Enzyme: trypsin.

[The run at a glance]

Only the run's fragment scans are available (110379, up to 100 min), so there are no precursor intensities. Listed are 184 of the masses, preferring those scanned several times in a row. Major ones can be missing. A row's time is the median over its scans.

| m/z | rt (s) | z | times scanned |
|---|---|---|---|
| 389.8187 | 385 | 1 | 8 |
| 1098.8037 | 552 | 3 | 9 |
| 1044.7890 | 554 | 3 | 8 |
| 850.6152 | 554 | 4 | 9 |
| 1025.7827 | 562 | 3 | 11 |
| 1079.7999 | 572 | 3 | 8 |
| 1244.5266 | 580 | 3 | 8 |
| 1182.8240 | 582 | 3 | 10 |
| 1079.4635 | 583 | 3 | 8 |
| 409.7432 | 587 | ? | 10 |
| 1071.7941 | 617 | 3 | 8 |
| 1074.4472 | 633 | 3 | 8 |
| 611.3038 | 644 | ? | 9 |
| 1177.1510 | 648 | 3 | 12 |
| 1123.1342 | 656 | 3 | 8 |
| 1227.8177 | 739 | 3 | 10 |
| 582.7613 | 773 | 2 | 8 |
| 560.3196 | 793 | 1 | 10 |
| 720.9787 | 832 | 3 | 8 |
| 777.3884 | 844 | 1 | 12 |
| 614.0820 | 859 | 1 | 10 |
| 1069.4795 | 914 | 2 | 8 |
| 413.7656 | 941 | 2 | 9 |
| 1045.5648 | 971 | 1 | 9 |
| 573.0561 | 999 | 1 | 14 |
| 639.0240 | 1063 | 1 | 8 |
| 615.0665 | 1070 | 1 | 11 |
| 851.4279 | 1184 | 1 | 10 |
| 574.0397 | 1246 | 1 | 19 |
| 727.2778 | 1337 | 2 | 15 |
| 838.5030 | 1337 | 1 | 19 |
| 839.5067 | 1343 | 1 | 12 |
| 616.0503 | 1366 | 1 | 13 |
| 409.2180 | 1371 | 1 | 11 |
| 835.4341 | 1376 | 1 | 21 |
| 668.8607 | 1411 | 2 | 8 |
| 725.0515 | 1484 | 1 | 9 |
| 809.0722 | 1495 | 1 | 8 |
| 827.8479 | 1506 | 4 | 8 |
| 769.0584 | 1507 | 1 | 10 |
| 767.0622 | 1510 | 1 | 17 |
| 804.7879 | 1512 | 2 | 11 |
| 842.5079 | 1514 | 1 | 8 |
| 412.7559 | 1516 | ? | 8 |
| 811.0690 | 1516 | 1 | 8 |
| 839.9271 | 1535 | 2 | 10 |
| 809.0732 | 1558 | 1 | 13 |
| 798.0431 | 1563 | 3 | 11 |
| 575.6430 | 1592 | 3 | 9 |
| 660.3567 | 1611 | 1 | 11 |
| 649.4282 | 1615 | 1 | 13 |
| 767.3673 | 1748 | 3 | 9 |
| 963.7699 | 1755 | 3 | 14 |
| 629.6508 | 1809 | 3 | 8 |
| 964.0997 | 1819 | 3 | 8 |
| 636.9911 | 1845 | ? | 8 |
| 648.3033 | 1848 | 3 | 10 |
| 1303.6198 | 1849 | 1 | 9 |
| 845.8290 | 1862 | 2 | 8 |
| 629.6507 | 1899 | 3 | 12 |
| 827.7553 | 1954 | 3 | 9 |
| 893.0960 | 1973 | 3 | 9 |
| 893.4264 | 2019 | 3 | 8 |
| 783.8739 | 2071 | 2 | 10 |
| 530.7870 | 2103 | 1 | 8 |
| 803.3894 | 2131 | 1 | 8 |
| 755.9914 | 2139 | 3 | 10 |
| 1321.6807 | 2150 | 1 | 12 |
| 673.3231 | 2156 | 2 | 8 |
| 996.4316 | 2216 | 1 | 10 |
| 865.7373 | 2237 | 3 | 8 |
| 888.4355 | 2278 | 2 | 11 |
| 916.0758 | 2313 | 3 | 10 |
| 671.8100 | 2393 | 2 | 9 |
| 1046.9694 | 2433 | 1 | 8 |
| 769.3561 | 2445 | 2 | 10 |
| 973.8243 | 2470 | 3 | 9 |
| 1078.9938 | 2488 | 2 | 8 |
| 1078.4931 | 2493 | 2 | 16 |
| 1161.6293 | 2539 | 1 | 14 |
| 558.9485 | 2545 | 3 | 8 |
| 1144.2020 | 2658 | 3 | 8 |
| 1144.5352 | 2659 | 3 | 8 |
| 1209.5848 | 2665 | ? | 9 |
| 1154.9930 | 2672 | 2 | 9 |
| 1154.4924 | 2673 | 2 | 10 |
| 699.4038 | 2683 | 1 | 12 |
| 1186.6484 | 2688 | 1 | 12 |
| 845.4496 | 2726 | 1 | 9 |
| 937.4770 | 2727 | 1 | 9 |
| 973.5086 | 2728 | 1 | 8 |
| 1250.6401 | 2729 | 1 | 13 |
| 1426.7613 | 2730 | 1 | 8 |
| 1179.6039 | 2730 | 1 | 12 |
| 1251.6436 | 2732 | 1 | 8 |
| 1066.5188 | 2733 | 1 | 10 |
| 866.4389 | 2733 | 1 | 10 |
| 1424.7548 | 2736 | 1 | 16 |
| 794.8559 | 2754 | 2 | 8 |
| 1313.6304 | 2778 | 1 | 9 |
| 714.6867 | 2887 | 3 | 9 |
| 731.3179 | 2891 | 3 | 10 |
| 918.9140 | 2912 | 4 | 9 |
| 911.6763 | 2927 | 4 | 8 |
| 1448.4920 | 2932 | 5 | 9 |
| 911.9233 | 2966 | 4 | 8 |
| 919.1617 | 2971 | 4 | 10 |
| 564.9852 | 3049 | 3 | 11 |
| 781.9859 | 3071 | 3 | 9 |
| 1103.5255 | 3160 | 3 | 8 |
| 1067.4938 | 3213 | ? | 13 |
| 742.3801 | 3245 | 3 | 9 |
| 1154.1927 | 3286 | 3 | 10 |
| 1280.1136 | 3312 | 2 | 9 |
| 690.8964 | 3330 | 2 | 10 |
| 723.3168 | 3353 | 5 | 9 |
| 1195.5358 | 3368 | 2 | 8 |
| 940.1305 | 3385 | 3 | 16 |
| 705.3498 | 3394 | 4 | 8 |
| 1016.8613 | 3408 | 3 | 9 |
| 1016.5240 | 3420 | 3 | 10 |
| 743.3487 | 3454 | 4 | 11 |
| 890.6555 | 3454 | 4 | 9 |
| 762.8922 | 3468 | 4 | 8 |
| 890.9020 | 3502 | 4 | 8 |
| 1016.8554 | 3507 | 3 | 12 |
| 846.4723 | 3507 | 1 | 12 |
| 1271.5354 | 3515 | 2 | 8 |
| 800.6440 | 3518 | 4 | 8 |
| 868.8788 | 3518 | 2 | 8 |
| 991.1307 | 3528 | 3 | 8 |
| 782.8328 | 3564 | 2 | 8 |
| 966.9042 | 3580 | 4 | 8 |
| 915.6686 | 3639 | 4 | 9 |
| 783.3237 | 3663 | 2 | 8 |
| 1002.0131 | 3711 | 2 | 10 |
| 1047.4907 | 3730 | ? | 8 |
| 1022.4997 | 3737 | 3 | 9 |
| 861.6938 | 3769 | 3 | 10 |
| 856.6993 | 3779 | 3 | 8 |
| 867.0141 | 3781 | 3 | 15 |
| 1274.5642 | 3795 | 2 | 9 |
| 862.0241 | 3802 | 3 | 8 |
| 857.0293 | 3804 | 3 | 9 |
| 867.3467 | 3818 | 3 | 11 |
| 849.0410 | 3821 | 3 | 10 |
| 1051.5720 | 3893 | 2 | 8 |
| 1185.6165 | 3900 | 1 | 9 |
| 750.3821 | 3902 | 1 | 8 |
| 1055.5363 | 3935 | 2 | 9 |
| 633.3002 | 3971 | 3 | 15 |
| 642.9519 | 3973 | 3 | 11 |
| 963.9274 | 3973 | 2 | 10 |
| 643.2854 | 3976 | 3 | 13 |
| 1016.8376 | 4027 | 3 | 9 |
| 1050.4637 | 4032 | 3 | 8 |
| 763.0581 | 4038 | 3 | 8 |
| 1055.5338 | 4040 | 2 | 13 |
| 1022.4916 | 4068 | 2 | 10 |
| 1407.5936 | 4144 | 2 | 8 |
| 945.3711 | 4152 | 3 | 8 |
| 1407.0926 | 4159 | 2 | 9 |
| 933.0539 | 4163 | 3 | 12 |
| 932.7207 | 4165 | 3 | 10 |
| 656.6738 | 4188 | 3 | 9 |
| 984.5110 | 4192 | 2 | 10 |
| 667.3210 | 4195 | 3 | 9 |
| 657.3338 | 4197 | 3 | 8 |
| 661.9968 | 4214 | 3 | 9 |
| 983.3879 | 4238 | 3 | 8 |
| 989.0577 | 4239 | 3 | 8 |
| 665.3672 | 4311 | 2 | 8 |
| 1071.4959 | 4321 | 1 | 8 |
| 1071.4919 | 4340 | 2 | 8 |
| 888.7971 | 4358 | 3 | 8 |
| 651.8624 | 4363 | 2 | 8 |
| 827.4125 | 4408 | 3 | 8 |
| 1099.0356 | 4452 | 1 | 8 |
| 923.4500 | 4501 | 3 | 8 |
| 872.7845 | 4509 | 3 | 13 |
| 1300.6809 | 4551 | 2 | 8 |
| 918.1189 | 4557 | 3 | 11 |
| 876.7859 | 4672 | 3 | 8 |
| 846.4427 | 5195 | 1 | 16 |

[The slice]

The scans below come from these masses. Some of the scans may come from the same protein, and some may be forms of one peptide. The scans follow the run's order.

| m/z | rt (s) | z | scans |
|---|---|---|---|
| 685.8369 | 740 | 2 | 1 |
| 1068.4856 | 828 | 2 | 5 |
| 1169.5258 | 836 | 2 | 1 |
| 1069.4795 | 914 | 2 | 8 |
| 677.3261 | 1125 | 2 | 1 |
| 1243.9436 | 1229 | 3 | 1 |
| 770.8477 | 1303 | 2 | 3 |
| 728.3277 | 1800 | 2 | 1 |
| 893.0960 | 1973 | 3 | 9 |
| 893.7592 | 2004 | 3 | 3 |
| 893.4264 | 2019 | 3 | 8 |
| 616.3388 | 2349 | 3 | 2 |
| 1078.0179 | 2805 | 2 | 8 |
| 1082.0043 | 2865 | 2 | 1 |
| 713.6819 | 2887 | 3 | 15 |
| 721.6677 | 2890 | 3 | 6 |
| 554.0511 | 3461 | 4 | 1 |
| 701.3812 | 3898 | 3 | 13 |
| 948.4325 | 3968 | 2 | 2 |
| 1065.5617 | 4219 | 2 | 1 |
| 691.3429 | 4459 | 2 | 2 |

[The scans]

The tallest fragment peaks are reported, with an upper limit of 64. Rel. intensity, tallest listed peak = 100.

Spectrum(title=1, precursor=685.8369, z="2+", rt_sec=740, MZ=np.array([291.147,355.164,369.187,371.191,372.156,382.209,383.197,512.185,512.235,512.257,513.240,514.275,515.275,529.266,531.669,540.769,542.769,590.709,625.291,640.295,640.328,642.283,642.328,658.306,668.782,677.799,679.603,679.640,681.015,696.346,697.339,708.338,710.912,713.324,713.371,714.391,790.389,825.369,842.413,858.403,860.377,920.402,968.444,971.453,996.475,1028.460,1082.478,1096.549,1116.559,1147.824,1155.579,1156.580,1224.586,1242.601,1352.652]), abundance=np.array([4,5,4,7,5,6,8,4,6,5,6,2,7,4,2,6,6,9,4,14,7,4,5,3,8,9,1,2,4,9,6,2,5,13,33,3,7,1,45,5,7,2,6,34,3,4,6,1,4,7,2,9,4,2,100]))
Potential peptides:
1) QSALEEAQQNPR 0.99
Labelled peaks:
514.275	y4
642.328	y5
713.371	y6
842.413	y7
971.453	y8
542.769	y9^2
1155.579	y10
1242.601	y11
529.266	b5
658.306	b6
369.187	y3-NH3
696.346	y6-NH3
1224.586	y11-H2O
382.209	b4-H2O
383.197	b4-NH3
512.235	b5-NH3
640.295	b6-H2O
968.444	b9-NH3
1082.478	b10-NH3

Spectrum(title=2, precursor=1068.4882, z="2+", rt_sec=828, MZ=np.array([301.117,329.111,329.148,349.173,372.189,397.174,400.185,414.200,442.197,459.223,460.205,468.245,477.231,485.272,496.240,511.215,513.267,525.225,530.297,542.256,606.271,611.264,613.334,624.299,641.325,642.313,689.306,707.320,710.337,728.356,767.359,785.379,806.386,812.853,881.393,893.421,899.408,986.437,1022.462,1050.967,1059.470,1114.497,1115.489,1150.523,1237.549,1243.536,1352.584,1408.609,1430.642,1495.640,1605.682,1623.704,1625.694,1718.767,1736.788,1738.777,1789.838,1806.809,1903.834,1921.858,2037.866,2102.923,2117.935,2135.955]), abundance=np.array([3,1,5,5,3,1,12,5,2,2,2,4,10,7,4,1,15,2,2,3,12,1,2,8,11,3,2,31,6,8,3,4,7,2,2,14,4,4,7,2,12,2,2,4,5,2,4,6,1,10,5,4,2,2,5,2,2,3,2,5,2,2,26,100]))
Potential peptides:
1) VDNALQSGNSQESVTEQDSK 0.99
Labelled peaks:
349.173	y3
477.231	y4
606.271	y5
707.320	y6
806.386	y7
893.421	y8
1022.462	y9
1150.523	y10
1237.549	y11
1408.609	y13
1495.640	y14
1623.704	y15
1736.788	y16
1921.858	y18
329.148	b3
400.185	b4
513.267	b5
641.325	b6
728.356	b7
785.379	b8
899.408	b9
986.437	b10
1114.497	b11
1243.536	b12
459.223	y4-H2O
460.205	y4-NH3
689.306	y6-H2O
1605.682	y15-H2O
1718.767	y16-H2O
1789.838	y17-H2O
1903.834	y18-H2O
496.240	b5-NH3
624.299	b6-NH3
710.337	b7-H2O
767.359	b8-H2O
372.189	a4
485.272	a5
1059.470	prec-H2O^2
2135.955	prec
414.200	int. DNAL

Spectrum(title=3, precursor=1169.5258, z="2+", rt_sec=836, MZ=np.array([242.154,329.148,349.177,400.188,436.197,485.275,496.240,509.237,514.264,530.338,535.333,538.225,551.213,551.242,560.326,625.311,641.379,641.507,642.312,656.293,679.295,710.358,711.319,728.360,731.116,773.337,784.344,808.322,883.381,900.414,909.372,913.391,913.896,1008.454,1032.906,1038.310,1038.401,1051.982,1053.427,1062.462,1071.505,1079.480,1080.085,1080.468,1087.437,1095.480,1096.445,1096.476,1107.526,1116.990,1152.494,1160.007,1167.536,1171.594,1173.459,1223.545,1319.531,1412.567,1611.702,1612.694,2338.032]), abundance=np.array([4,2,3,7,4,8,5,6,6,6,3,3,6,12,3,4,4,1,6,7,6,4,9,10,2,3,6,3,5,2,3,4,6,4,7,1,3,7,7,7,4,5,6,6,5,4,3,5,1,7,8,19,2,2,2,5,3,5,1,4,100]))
Against scan 2, the neutral mass is about 202.08 Da heavier. The peaks in common include scan 2's b3, b4 and b7. Moved by the same mass: scan 2's y4 to 679.295 (y6 here), y7 to 1008.454 (y9 here), y8 to 1095.480 (y10 here).
Potential peptides:
1) VDNALQSGNSQESVTEQDSKDS 0.98
Labelled peaks:
349.177	y3
436.197	y4
679.295	y6
808.322	y7
909.372	y8
1008.454	y9
1095.480	y10
913.391	y17^2
1062.462	y20^2
329.148	b3
400.188	b4
728.360	b7
1116.990	b21^2
496.240	b5-NH3
710.358	b7-H2O
711.319	b7-NH3
2338.032	prec
913.896	y17^2 isotope

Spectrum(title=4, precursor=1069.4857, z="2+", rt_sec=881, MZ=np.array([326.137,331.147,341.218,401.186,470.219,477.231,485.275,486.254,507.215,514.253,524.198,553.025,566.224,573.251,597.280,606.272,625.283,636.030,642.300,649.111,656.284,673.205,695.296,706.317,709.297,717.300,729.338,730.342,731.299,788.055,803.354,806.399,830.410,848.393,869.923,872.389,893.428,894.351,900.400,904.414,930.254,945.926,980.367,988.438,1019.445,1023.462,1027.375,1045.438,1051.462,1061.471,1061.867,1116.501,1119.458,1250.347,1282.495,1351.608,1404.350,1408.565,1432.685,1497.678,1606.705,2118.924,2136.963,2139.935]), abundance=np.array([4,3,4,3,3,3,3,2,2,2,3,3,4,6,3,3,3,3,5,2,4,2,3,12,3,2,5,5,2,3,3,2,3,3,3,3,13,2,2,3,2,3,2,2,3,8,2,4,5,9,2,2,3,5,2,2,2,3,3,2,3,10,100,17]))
Potential peptides:
1) VDN(deam)ALQSGNSQESVTEQDSK isolated at M+1 0.90
Labelled peaks:
477.231	y4
606.272	y5
806.399	y7
893.428	y8
1351.608	y12
904.414	y17^2
1019.445	y19^2
514.253	b5
642.300	b6
729.338	b7
900.400	b9
1606.705	y15-NH3
803.354	y15-H2O^2
625.283	b6-NH3
486.254	a5
2136.963	prec
730.342	b7 isotope

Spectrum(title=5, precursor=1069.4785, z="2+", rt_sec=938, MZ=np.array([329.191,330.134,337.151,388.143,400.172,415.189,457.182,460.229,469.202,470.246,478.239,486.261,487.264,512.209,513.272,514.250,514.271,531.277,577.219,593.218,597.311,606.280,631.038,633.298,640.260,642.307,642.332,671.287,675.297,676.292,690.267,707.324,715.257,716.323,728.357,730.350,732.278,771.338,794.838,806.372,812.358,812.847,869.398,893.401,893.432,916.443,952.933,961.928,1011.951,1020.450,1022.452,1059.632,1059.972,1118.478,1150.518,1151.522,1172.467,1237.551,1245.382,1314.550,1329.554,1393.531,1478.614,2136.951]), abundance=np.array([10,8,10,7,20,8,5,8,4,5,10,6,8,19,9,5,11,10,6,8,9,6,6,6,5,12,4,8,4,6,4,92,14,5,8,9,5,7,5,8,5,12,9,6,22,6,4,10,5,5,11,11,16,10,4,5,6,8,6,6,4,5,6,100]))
Potential peptides:
1) VDN(deam)ALQSGN(deam)SQESVTEQDSK 0.50
2) VDN(deam)ALQSGNSQESVTEQDSK isolated at M+1 0.40
Labelled peaks (best match):
606.280	y5
707.324	y6
893.432	y8
1022.452	y9
1150.518	y10
1237.551	y11
812.847	y15^2
869.398	y16^2
330.134	b3
514.250	b5
642.307	b6
1478.614	y14-H2O
1314.550	b13-H2O
388.143	int. QSGN(deam)
1151.522	y10 isotope

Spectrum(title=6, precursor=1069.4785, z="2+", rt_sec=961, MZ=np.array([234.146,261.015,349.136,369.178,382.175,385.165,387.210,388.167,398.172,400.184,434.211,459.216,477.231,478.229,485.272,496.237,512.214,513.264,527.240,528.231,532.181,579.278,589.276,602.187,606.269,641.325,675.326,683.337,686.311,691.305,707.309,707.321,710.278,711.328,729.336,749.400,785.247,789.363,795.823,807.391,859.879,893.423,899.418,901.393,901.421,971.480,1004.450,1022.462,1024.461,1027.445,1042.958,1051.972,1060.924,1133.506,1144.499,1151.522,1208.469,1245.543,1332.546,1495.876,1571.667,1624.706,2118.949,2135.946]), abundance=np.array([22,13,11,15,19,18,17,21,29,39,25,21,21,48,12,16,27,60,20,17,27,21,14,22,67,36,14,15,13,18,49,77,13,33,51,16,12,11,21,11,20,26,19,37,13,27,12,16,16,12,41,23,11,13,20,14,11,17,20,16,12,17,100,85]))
Potential peptides:
1) VDNALQSGNSQ(deam)ESVTEQDSK isolated at M+1 0.65
2) VDNALQSGN(deam)SQESVTEQDSK isolated at M+1 0.25
Labelled peaks (best match):
234.146	y2
477.231	y4
606.269	y5
707.321	y6
893.423	y8
1022.462	y9
1151.522	y10
1624.706	y15
400.184	b4
513.264	b5
641.325	b6
899.418	b9
459.216	y4-H2O
789.363	y7-NH3
1004.450	y9-H2O
1133.506	y10-H2O
382.175	b4-H2O
496.237	b5-NH3
711.328	b7-NH3
485.272	a5

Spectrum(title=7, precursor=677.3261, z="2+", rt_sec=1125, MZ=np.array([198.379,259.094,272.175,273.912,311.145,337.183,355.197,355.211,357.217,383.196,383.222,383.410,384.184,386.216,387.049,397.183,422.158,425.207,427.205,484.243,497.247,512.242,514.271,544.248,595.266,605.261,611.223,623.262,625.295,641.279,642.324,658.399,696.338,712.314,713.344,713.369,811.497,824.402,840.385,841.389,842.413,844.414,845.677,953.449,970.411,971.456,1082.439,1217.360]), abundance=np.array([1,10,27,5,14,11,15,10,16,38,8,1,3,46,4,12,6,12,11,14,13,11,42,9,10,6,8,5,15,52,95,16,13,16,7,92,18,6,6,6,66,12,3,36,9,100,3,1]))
Against scan 1, the neutral mass is about 17.02 Da lighter. The peaks in common include scan 1's y4, y5, y6, y7 and y8. Moved by the same mass: scan 1's b5 to 512.242, b6 to 641.279.
Potential peptides:
1) (pyro)-QSALEEAQQNPR 0.99
Labelled peaks:
272.175	y2
386.216	y3
514.271	y4
642.324	y5
713.369	y6
842.413	y7
971.456	y8
383.196	b4
512.242	b5
641.279	b6
712.314	b7
840.385	b8
497.247	y4-NH3
625.295	y5-NH3
696.338	y6-NH3
824.402	y7-H2O
953.449	y8-H2O
623.262	b6-H2O
355.197	a4
484.243	a5
259.094	int. EE
841.389	b8 isotope

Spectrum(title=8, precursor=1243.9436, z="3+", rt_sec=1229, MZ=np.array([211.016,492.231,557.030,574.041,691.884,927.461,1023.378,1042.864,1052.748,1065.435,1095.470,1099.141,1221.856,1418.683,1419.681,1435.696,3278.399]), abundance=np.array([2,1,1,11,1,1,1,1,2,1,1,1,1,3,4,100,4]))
Potential peptides:
1) LEC(cam)LSSVATALQSGFLPYC(cam)EPVYQRC(cam)VNLVQK 0.15
2) HALLGTSPDWERNC(cam)DFALEMTAAGEAALLSVVER 0.15
Labelled peaks (best match):
1435.696	b25^2

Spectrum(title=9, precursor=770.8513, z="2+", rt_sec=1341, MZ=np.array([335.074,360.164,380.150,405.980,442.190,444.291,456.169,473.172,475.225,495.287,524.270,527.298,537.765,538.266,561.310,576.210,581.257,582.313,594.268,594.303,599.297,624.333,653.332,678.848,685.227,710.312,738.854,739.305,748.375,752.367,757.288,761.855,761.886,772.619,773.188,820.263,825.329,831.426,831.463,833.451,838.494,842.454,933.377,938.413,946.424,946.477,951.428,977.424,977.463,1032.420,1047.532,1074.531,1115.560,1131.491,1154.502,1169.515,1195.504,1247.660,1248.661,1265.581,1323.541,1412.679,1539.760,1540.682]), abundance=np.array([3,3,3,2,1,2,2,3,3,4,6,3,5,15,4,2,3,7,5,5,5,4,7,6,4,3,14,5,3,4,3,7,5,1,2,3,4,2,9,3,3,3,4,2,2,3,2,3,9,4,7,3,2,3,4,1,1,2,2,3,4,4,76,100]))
Potential peptides:
1) (ac)-M(ox)DDREDLVYQAK 0.55
Labelled peaks:
561.310	y9^2
576.210	b4
820.263	b6
933.377	b7
1032.420	b8
1195.504	b9
1323.541	b10
738.854	prec-CH4SO^2
761.855	prec-H2O^2

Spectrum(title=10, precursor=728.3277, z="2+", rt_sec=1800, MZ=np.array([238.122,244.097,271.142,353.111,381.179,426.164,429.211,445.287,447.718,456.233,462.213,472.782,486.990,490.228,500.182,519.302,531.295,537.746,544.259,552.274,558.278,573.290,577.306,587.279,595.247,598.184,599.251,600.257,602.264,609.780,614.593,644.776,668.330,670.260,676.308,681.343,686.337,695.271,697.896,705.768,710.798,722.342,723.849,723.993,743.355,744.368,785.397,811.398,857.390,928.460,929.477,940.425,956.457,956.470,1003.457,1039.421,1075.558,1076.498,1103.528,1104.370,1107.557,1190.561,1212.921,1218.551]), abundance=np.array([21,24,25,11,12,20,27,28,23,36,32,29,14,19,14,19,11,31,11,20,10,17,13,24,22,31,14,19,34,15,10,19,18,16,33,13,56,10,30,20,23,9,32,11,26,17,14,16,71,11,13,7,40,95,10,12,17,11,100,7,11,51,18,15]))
Potential peptides:
1) SRWQQGNVFSC(cam)S 0.99
Labelled peaks:
353.111	y3
500.182	y4
599.251	y5
558.278	b4
686.337	b5
743.355	b6
857.390	b7
429.211	b7^2
956.470	b8
1103.528	b9
552.274	b9^2
1190.561	b10
695.271	y6-H2O
676.308	y11-NH3^2
668.330	b5-H2O
587.279	b10-NH3^2
271.142	int. GNV

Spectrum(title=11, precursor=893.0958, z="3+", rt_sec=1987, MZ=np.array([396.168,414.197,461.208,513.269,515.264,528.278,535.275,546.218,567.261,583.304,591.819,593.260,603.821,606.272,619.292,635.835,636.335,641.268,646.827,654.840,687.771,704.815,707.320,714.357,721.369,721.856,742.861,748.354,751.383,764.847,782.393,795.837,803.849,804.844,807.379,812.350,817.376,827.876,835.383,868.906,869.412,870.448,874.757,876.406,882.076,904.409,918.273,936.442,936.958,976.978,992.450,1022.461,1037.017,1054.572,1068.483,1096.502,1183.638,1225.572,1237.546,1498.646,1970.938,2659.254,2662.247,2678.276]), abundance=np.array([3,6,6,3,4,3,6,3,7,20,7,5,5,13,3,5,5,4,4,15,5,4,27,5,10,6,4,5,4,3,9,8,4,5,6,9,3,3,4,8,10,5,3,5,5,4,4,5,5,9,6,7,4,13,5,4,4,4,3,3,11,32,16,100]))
Compared with scan 2, the neutral mass is about 541.30 Da heavier. Shared peaks include scan 2's y5, y6, y9 and y11. Moved by the same mass: scan 2's b3 to 870.448 (b7 here), b5 to 1054.572 (b9 here).
Potential peptides:
1) VQWKVDNALQSGNSQESVTEQDSK 0.99
Labelled peaks:
606.272	y5
707.320	y6
1022.461	y9
1237.546	y11
619.292	y11^2
704.815	y13^2
812.350	y15^2
868.906	y16^2
904.409	y17^2
1068.483	y20^2
1225.572	y22^2
870.448	b7
1054.572	b9
591.819	b10^2
936.442	b17^2
1970.938	b18
876.406	y8-NH3
567.261	y10-NH3^2
803.849	y15-NH3^2
583.304	b10-NH3^2
654.840	b12-H2O^2
976.978	b18-H2O^2
414.197	int. DNAL
869.412	y16^2 isotope

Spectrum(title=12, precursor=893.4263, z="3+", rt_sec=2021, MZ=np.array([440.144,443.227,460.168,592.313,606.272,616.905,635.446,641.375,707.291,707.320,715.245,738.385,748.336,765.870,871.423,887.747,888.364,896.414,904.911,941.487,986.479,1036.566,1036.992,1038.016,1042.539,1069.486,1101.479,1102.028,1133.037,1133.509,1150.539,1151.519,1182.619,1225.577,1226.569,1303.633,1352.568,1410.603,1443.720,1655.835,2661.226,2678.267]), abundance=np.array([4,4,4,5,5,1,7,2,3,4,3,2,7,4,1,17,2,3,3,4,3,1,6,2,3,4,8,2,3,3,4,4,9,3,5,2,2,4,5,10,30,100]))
Potential peptides:
1) VQWKVDNALQSGN(deam)SQESVTEQDSK 0.30
2) VQWKVDNALQSGNSQ(deam)ESVTEQDSK 0.30
3) VQWKVDNALQ(deam)SGNSQESVTEQDSK 0.20
4) VQWKVDNALQSGNSQESVTEQDSK isolated at M+1 0.05
Labelled peaks (best match):
606.272	y5
707.320	y6
1150.539	y10
1352.568	y12
904.911	y17^2
1133.037	y21^2
641.375	b5
941.487	b8
1182.619	b10
986.479	b18^2
1036.992	b19^2
1133.509	y10-NH3
896.414	y17-NH3^2
738.385	b6-H2O
1036.566	b9-H2O
887.747	prec-NH3^3
2678.267	prec
460.168	int. N(deam)SQE

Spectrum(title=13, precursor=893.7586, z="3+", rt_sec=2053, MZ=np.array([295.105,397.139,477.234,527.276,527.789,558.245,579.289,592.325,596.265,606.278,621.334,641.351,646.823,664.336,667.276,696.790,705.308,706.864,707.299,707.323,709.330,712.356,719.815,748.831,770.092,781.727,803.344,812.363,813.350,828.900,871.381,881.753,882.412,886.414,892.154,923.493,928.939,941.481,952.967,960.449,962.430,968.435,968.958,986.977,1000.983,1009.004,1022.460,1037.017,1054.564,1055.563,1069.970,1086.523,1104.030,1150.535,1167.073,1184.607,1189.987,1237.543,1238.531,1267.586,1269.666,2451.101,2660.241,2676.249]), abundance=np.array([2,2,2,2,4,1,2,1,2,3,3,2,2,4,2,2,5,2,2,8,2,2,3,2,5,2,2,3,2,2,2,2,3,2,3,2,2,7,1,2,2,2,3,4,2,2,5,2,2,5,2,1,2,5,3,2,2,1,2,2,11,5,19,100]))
Potential peptides:
1) VQWKVDNALQSGN(deam)SQESVTEQDSK isolated at M+1 0.85
Labelled peaks:
477.234	y4
606.278	y5
707.323	y6
1022.460	y9
1150.535	y10
1237.543	y11
705.308	y13^2
748.831	y14^2
2451.101	y22
941.481	b8
1054.564	b9
527.789	b9^2
1269.666	b11
828.900	b15^2
1037.017	b19^2
696.790	y13-NH3^2
712.356	b13-H2O^2
1055.563	b9 isotope

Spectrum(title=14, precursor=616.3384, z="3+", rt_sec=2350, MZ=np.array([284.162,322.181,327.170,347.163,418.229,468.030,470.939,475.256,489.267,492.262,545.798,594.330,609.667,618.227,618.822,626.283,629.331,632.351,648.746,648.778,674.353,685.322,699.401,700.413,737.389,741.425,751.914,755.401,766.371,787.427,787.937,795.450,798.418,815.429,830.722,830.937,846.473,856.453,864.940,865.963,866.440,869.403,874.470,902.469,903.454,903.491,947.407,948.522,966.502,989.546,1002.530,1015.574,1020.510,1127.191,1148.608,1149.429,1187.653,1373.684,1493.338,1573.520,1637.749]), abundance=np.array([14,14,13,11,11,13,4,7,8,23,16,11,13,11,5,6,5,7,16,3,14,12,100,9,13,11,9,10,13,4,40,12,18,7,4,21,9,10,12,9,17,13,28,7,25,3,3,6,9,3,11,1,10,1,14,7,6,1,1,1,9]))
Potential peptides:
1) VSSASTKGPSVFPLAPSSK 0.99
Labelled peaks:
418.229	y4
489.267	y5
699.401	y7
846.473	y8
751.914	y15^2
787.427	y16^2
830.937	y17^2
874.470	y18^2
815.429	b9
902.469	b10
1148.608	b12
865.963	y18-NH3^2
327.170	b4-H2O
492.262	b11-H2O^2
755.401	b16-NH3^2
798.418	b17-H2O^2
284.162	int. PSV

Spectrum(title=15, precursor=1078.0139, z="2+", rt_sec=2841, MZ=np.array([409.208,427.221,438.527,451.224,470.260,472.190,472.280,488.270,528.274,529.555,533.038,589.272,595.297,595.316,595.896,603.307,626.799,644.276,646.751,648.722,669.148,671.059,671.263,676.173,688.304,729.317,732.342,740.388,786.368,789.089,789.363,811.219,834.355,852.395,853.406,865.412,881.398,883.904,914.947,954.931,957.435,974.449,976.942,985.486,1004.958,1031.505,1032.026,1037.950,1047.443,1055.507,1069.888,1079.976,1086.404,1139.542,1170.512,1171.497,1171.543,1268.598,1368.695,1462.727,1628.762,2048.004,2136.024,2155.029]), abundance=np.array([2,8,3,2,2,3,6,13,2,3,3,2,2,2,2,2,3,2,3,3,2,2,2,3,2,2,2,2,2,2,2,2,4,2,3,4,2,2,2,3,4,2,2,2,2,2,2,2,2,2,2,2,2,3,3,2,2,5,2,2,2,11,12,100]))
Potential peptides:
1) TPEVTC(cam)VVVDVSHEDP(ox)EVK 0.50
Labelled peaks:
488.270	y4
603.307	y5
732.342	y6
1055.507	y9
1170.512	y10
427.221	b4
528.274	b5
688.304	b6
985.486	b9
1004.958	b18^2
470.260	y4-H2O
626.799	y11-NH3^2
409.208	b4-H2O
1268.598	b12-H2O
2155.029	prec

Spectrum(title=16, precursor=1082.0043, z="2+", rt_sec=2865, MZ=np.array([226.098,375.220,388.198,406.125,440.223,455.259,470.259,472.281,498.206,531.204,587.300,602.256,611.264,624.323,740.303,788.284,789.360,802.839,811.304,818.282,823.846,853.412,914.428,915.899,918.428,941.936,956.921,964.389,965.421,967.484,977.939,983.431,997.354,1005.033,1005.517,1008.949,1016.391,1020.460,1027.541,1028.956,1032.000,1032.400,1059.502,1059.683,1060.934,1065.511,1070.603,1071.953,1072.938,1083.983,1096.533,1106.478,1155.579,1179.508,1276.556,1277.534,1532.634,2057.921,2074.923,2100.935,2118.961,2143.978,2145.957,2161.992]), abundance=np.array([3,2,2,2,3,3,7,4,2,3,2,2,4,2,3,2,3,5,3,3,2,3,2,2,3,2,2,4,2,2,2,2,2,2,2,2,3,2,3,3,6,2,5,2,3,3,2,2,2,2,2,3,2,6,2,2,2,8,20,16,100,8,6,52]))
Potential peptides:
1) TPEVTC(cam)VVVDVSHEDPEVK + an aluminium ion in place of three protons (+23.958 Da) (site open) 0.40
Labelled peaks:
375.220	y3
472.281	y4
611.264	y5
740.303	y6
964.389	y8
1277.534	y11
918.428	y16^2
1008.949	b18^2
455.259	y4-NH3
967.484	b9-H2O

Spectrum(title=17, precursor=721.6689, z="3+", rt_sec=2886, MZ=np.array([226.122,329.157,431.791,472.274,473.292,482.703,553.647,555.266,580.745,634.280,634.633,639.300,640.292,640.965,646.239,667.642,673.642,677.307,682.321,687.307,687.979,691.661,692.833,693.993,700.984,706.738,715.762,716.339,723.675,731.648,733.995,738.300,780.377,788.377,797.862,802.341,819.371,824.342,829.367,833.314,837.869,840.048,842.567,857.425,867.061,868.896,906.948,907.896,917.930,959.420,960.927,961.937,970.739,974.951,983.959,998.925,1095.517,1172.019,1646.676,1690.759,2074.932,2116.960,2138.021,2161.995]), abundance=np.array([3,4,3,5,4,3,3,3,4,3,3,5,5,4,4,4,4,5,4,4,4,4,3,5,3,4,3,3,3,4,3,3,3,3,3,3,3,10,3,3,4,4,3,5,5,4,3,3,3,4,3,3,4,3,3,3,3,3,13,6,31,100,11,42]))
Potential peptides:
1) TPEVTC(cam)VVVDVSHEDPEVK and an aluminium ion in place of three protons (+23.958 Da), position not fixed by the fragments 0.35
Labelled peaks:
472.274	y4
716.339	y6
868.896	y15^2
687.979	y18^3
959.420	b17^2
580.745	y10-H2O^2

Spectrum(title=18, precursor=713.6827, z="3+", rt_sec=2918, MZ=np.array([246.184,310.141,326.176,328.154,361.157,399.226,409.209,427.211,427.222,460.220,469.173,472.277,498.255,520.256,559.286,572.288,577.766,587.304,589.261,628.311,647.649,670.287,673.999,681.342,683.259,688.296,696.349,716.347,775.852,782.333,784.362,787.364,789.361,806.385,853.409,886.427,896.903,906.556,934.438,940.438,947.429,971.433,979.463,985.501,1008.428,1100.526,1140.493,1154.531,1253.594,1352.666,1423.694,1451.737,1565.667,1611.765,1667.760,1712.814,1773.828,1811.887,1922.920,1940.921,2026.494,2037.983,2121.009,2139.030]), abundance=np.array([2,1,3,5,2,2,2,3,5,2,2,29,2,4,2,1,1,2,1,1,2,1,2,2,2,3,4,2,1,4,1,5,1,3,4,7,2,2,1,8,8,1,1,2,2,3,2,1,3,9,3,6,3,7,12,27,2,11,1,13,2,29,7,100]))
Potential peptides:
1) TPEVTC(cam)VVVDVSHEDPEVK 0.99
Labelled peaks:
246.184	y2
472.277	y4
587.304	y5
716.347	y6
853.409	y7
427.211	y7^2
940.438	y8
520.256	y9^2
1154.531	y10
577.766	y10^2
1253.594	y11
1352.666	y12
1451.737	y13
1611.765	y14
806.385	y14^2
1712.814	y15
1811.887	y16
1940.921	y17
647.649	y17^3
2037.983	y18
328.154	b3
427.222	b4
688.296	b6
787.364	b7
886.427	b8
985.501	b9
1100.526	b10
1423.694	b13
1667.760	b15
947.429	b17^2
1922.920	y17-H2O
310.141	b3-H2O
409.209	b4-H2O
670.287	b6-H2O
399.226	a4
2139.030	prec
460.220	int. VTC(cam)V

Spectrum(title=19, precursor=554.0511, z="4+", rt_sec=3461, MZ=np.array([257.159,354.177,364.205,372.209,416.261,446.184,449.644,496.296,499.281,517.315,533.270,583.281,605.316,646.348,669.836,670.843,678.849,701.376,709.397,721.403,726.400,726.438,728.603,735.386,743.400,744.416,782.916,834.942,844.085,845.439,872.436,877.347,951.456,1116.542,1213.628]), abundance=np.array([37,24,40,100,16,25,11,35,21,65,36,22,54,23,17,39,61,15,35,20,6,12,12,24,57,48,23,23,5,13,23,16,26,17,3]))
Potential peptides:
1) QKDLDAGRLPDFLPETAAVR isolated at M+1 0.90
Protein: Malate synthase (MS1, Q6X898)
Labelled peaks:
416.261	y4
517.315	y5
646.348	y6
743.400	y7
372.209	y7^2
257.159	b2
499.281	b9^2
605.316	b11^2
678.849	b12^2
735.386	b13^2
354.177	b3-H2O
583.281	b5-NH3
669.836	b12-H2O^2
726.400	b13-H2O^2

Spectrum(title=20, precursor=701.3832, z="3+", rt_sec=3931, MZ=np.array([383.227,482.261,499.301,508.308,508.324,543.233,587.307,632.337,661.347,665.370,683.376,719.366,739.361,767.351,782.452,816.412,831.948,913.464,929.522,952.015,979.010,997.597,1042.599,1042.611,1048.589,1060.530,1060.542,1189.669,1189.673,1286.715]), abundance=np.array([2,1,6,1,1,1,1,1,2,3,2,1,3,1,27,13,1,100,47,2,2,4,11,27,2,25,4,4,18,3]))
Potential peptides:
1) RTVAAPSVFIFPPSDEQLK 0.99
Labelled peaks:
632.337	y5
719.366	y6
816.412	y7
913.464	y8
1060.530	y9
587.307	y10^2
499.301	b5
683.376	b7
782.452	b8
929.522	b9
1042.599	b10
1189.673	b11
1286.715	b12
665.370	b7-H2O

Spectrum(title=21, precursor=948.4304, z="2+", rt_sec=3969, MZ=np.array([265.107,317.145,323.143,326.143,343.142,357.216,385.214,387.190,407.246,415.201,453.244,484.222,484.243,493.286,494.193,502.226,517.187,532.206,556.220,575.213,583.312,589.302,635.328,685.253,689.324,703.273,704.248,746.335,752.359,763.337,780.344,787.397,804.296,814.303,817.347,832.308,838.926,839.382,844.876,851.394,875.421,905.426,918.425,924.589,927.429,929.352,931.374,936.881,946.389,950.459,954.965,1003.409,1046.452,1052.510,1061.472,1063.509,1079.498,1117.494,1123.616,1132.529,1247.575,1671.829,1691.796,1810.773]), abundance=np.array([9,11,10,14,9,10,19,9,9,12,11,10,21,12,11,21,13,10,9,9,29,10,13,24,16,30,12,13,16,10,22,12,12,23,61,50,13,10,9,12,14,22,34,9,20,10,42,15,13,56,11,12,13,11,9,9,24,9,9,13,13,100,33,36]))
Potential peptides:
1) GFYPSDIAVEWESNGQP 0.90
Labelled peaks:
502.226	y5
817.347	y7
946.389	y8
851.394	b8
950.459	b9
1079.498	b10
929.352	y8-NH3
1247.575	b11-H2O
387.190	int. SDIA
484.243	int. PSDIA
532.206	int. EWES
583.312	int. PSDIAV

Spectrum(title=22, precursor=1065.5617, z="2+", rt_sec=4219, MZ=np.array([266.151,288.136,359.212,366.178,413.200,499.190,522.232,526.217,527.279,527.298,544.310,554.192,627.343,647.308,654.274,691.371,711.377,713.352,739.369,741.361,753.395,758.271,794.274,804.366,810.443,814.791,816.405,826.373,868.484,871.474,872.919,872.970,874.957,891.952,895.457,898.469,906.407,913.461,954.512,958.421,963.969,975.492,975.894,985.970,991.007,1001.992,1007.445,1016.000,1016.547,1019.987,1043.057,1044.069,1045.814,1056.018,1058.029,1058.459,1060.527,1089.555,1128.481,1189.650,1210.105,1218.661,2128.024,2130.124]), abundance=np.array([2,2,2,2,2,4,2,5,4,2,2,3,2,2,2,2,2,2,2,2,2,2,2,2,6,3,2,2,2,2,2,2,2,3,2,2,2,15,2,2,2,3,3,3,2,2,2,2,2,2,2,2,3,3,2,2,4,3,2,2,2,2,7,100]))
Potential peptides:
1) (fo)-RTVAAPSVFIFPPSDEQLK 0.35
Labelled peaks:
816.405	y7
913.461	y8
1060.527	y9
527.298	b5
711.377	b7
810.443	b8
895.457	y8-H2O
2130.124	prec

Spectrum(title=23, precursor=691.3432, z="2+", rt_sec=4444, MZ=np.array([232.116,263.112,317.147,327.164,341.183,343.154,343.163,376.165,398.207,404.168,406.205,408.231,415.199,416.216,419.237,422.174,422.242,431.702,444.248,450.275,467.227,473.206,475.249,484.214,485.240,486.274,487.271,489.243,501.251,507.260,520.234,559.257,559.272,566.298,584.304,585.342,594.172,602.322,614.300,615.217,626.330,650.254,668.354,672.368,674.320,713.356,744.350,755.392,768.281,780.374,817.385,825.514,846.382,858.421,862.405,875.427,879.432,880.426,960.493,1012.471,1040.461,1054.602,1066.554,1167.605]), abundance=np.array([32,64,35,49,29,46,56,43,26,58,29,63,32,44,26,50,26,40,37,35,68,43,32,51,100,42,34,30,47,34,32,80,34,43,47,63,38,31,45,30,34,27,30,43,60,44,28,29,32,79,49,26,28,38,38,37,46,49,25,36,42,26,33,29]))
Potential peptides:
1) SGTASVVC(cam)LLNNF 0.70
Labelled peaks:
507.260	y4
780.374	y6
879.432	y7
317.147	b4
602.322	b7
875.427	b9
376.165	y3-H2O
862.405	y7-NH3
485.240	b6-H2O
584.304	b7-H2O

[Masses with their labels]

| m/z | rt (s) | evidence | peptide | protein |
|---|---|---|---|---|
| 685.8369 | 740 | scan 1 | QSALEEAQQNPR | - |
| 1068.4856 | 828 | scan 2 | VDNALQSGNSQESVTEQDSK | - |
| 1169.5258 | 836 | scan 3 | VDNALQSGNSQESVTEQDSKDS | - |
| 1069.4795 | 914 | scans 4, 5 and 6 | VDN(deam)ALQSGNSQESVTEQDSK isolated at M+1 | - |
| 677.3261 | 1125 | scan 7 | (pyro)-QSALEEAQQNPR | - |
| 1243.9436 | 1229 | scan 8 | LEC(cam)LSSVATALQSGFLPYC(cam)EPVYQRC(cam)VNLVQK (only a guess) | - |
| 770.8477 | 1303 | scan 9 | (ac)-M(ox)DDREDLVYQAK (uncertain) | - |
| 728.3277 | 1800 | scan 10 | SRWQQGNVFSC(cam)S | - |
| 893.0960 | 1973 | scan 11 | VQWKVDNALQSGNSQESVTEQDSK | - |
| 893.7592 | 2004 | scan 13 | VQWKVDNALQSGN(deam)SQESVTEQDSK isolated at M+1 | - |
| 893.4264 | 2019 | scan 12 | VQWKVDNALQSGN(deam)SQESVTEQDSK (modification uncertain) | - |
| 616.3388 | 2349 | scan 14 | VSSASTKGPSVFPLAPSSK | - |
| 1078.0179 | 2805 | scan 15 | TPEVTC(cam)VVVDVSHEDP(ox)EVK (uncertain) | - |
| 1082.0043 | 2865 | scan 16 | TPEVTC(cam)VVVDVSHEDPEVK with an aluminium ion in place of three protons (+23.958 Da); the site is not settled (only a guess) | - |
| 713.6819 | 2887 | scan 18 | TPEVTC(cam)VVVDVSHEDPEVK | - |
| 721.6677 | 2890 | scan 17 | TPEVTC(cam)VVVDVSHEDPEVK + an aluminium ion in place of three protons (+23.958 Da) (site open) (only a guess) | - |
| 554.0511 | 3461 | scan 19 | QKDLDAGRLPDFLPETAAVR isolated at M+1 | MS1 |
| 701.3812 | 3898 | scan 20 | RTVAAPSVFIFPPSDEQLK | - |
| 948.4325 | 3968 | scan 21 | GFYPSDIAVEWESNGQP | - |
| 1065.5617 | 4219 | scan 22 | (fo)-RTVAAPSVFIFPPSDEQLK (only a guess) | - |
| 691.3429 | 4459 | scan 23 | SGTASVVC(cam)LLNNF (uncertain) | - |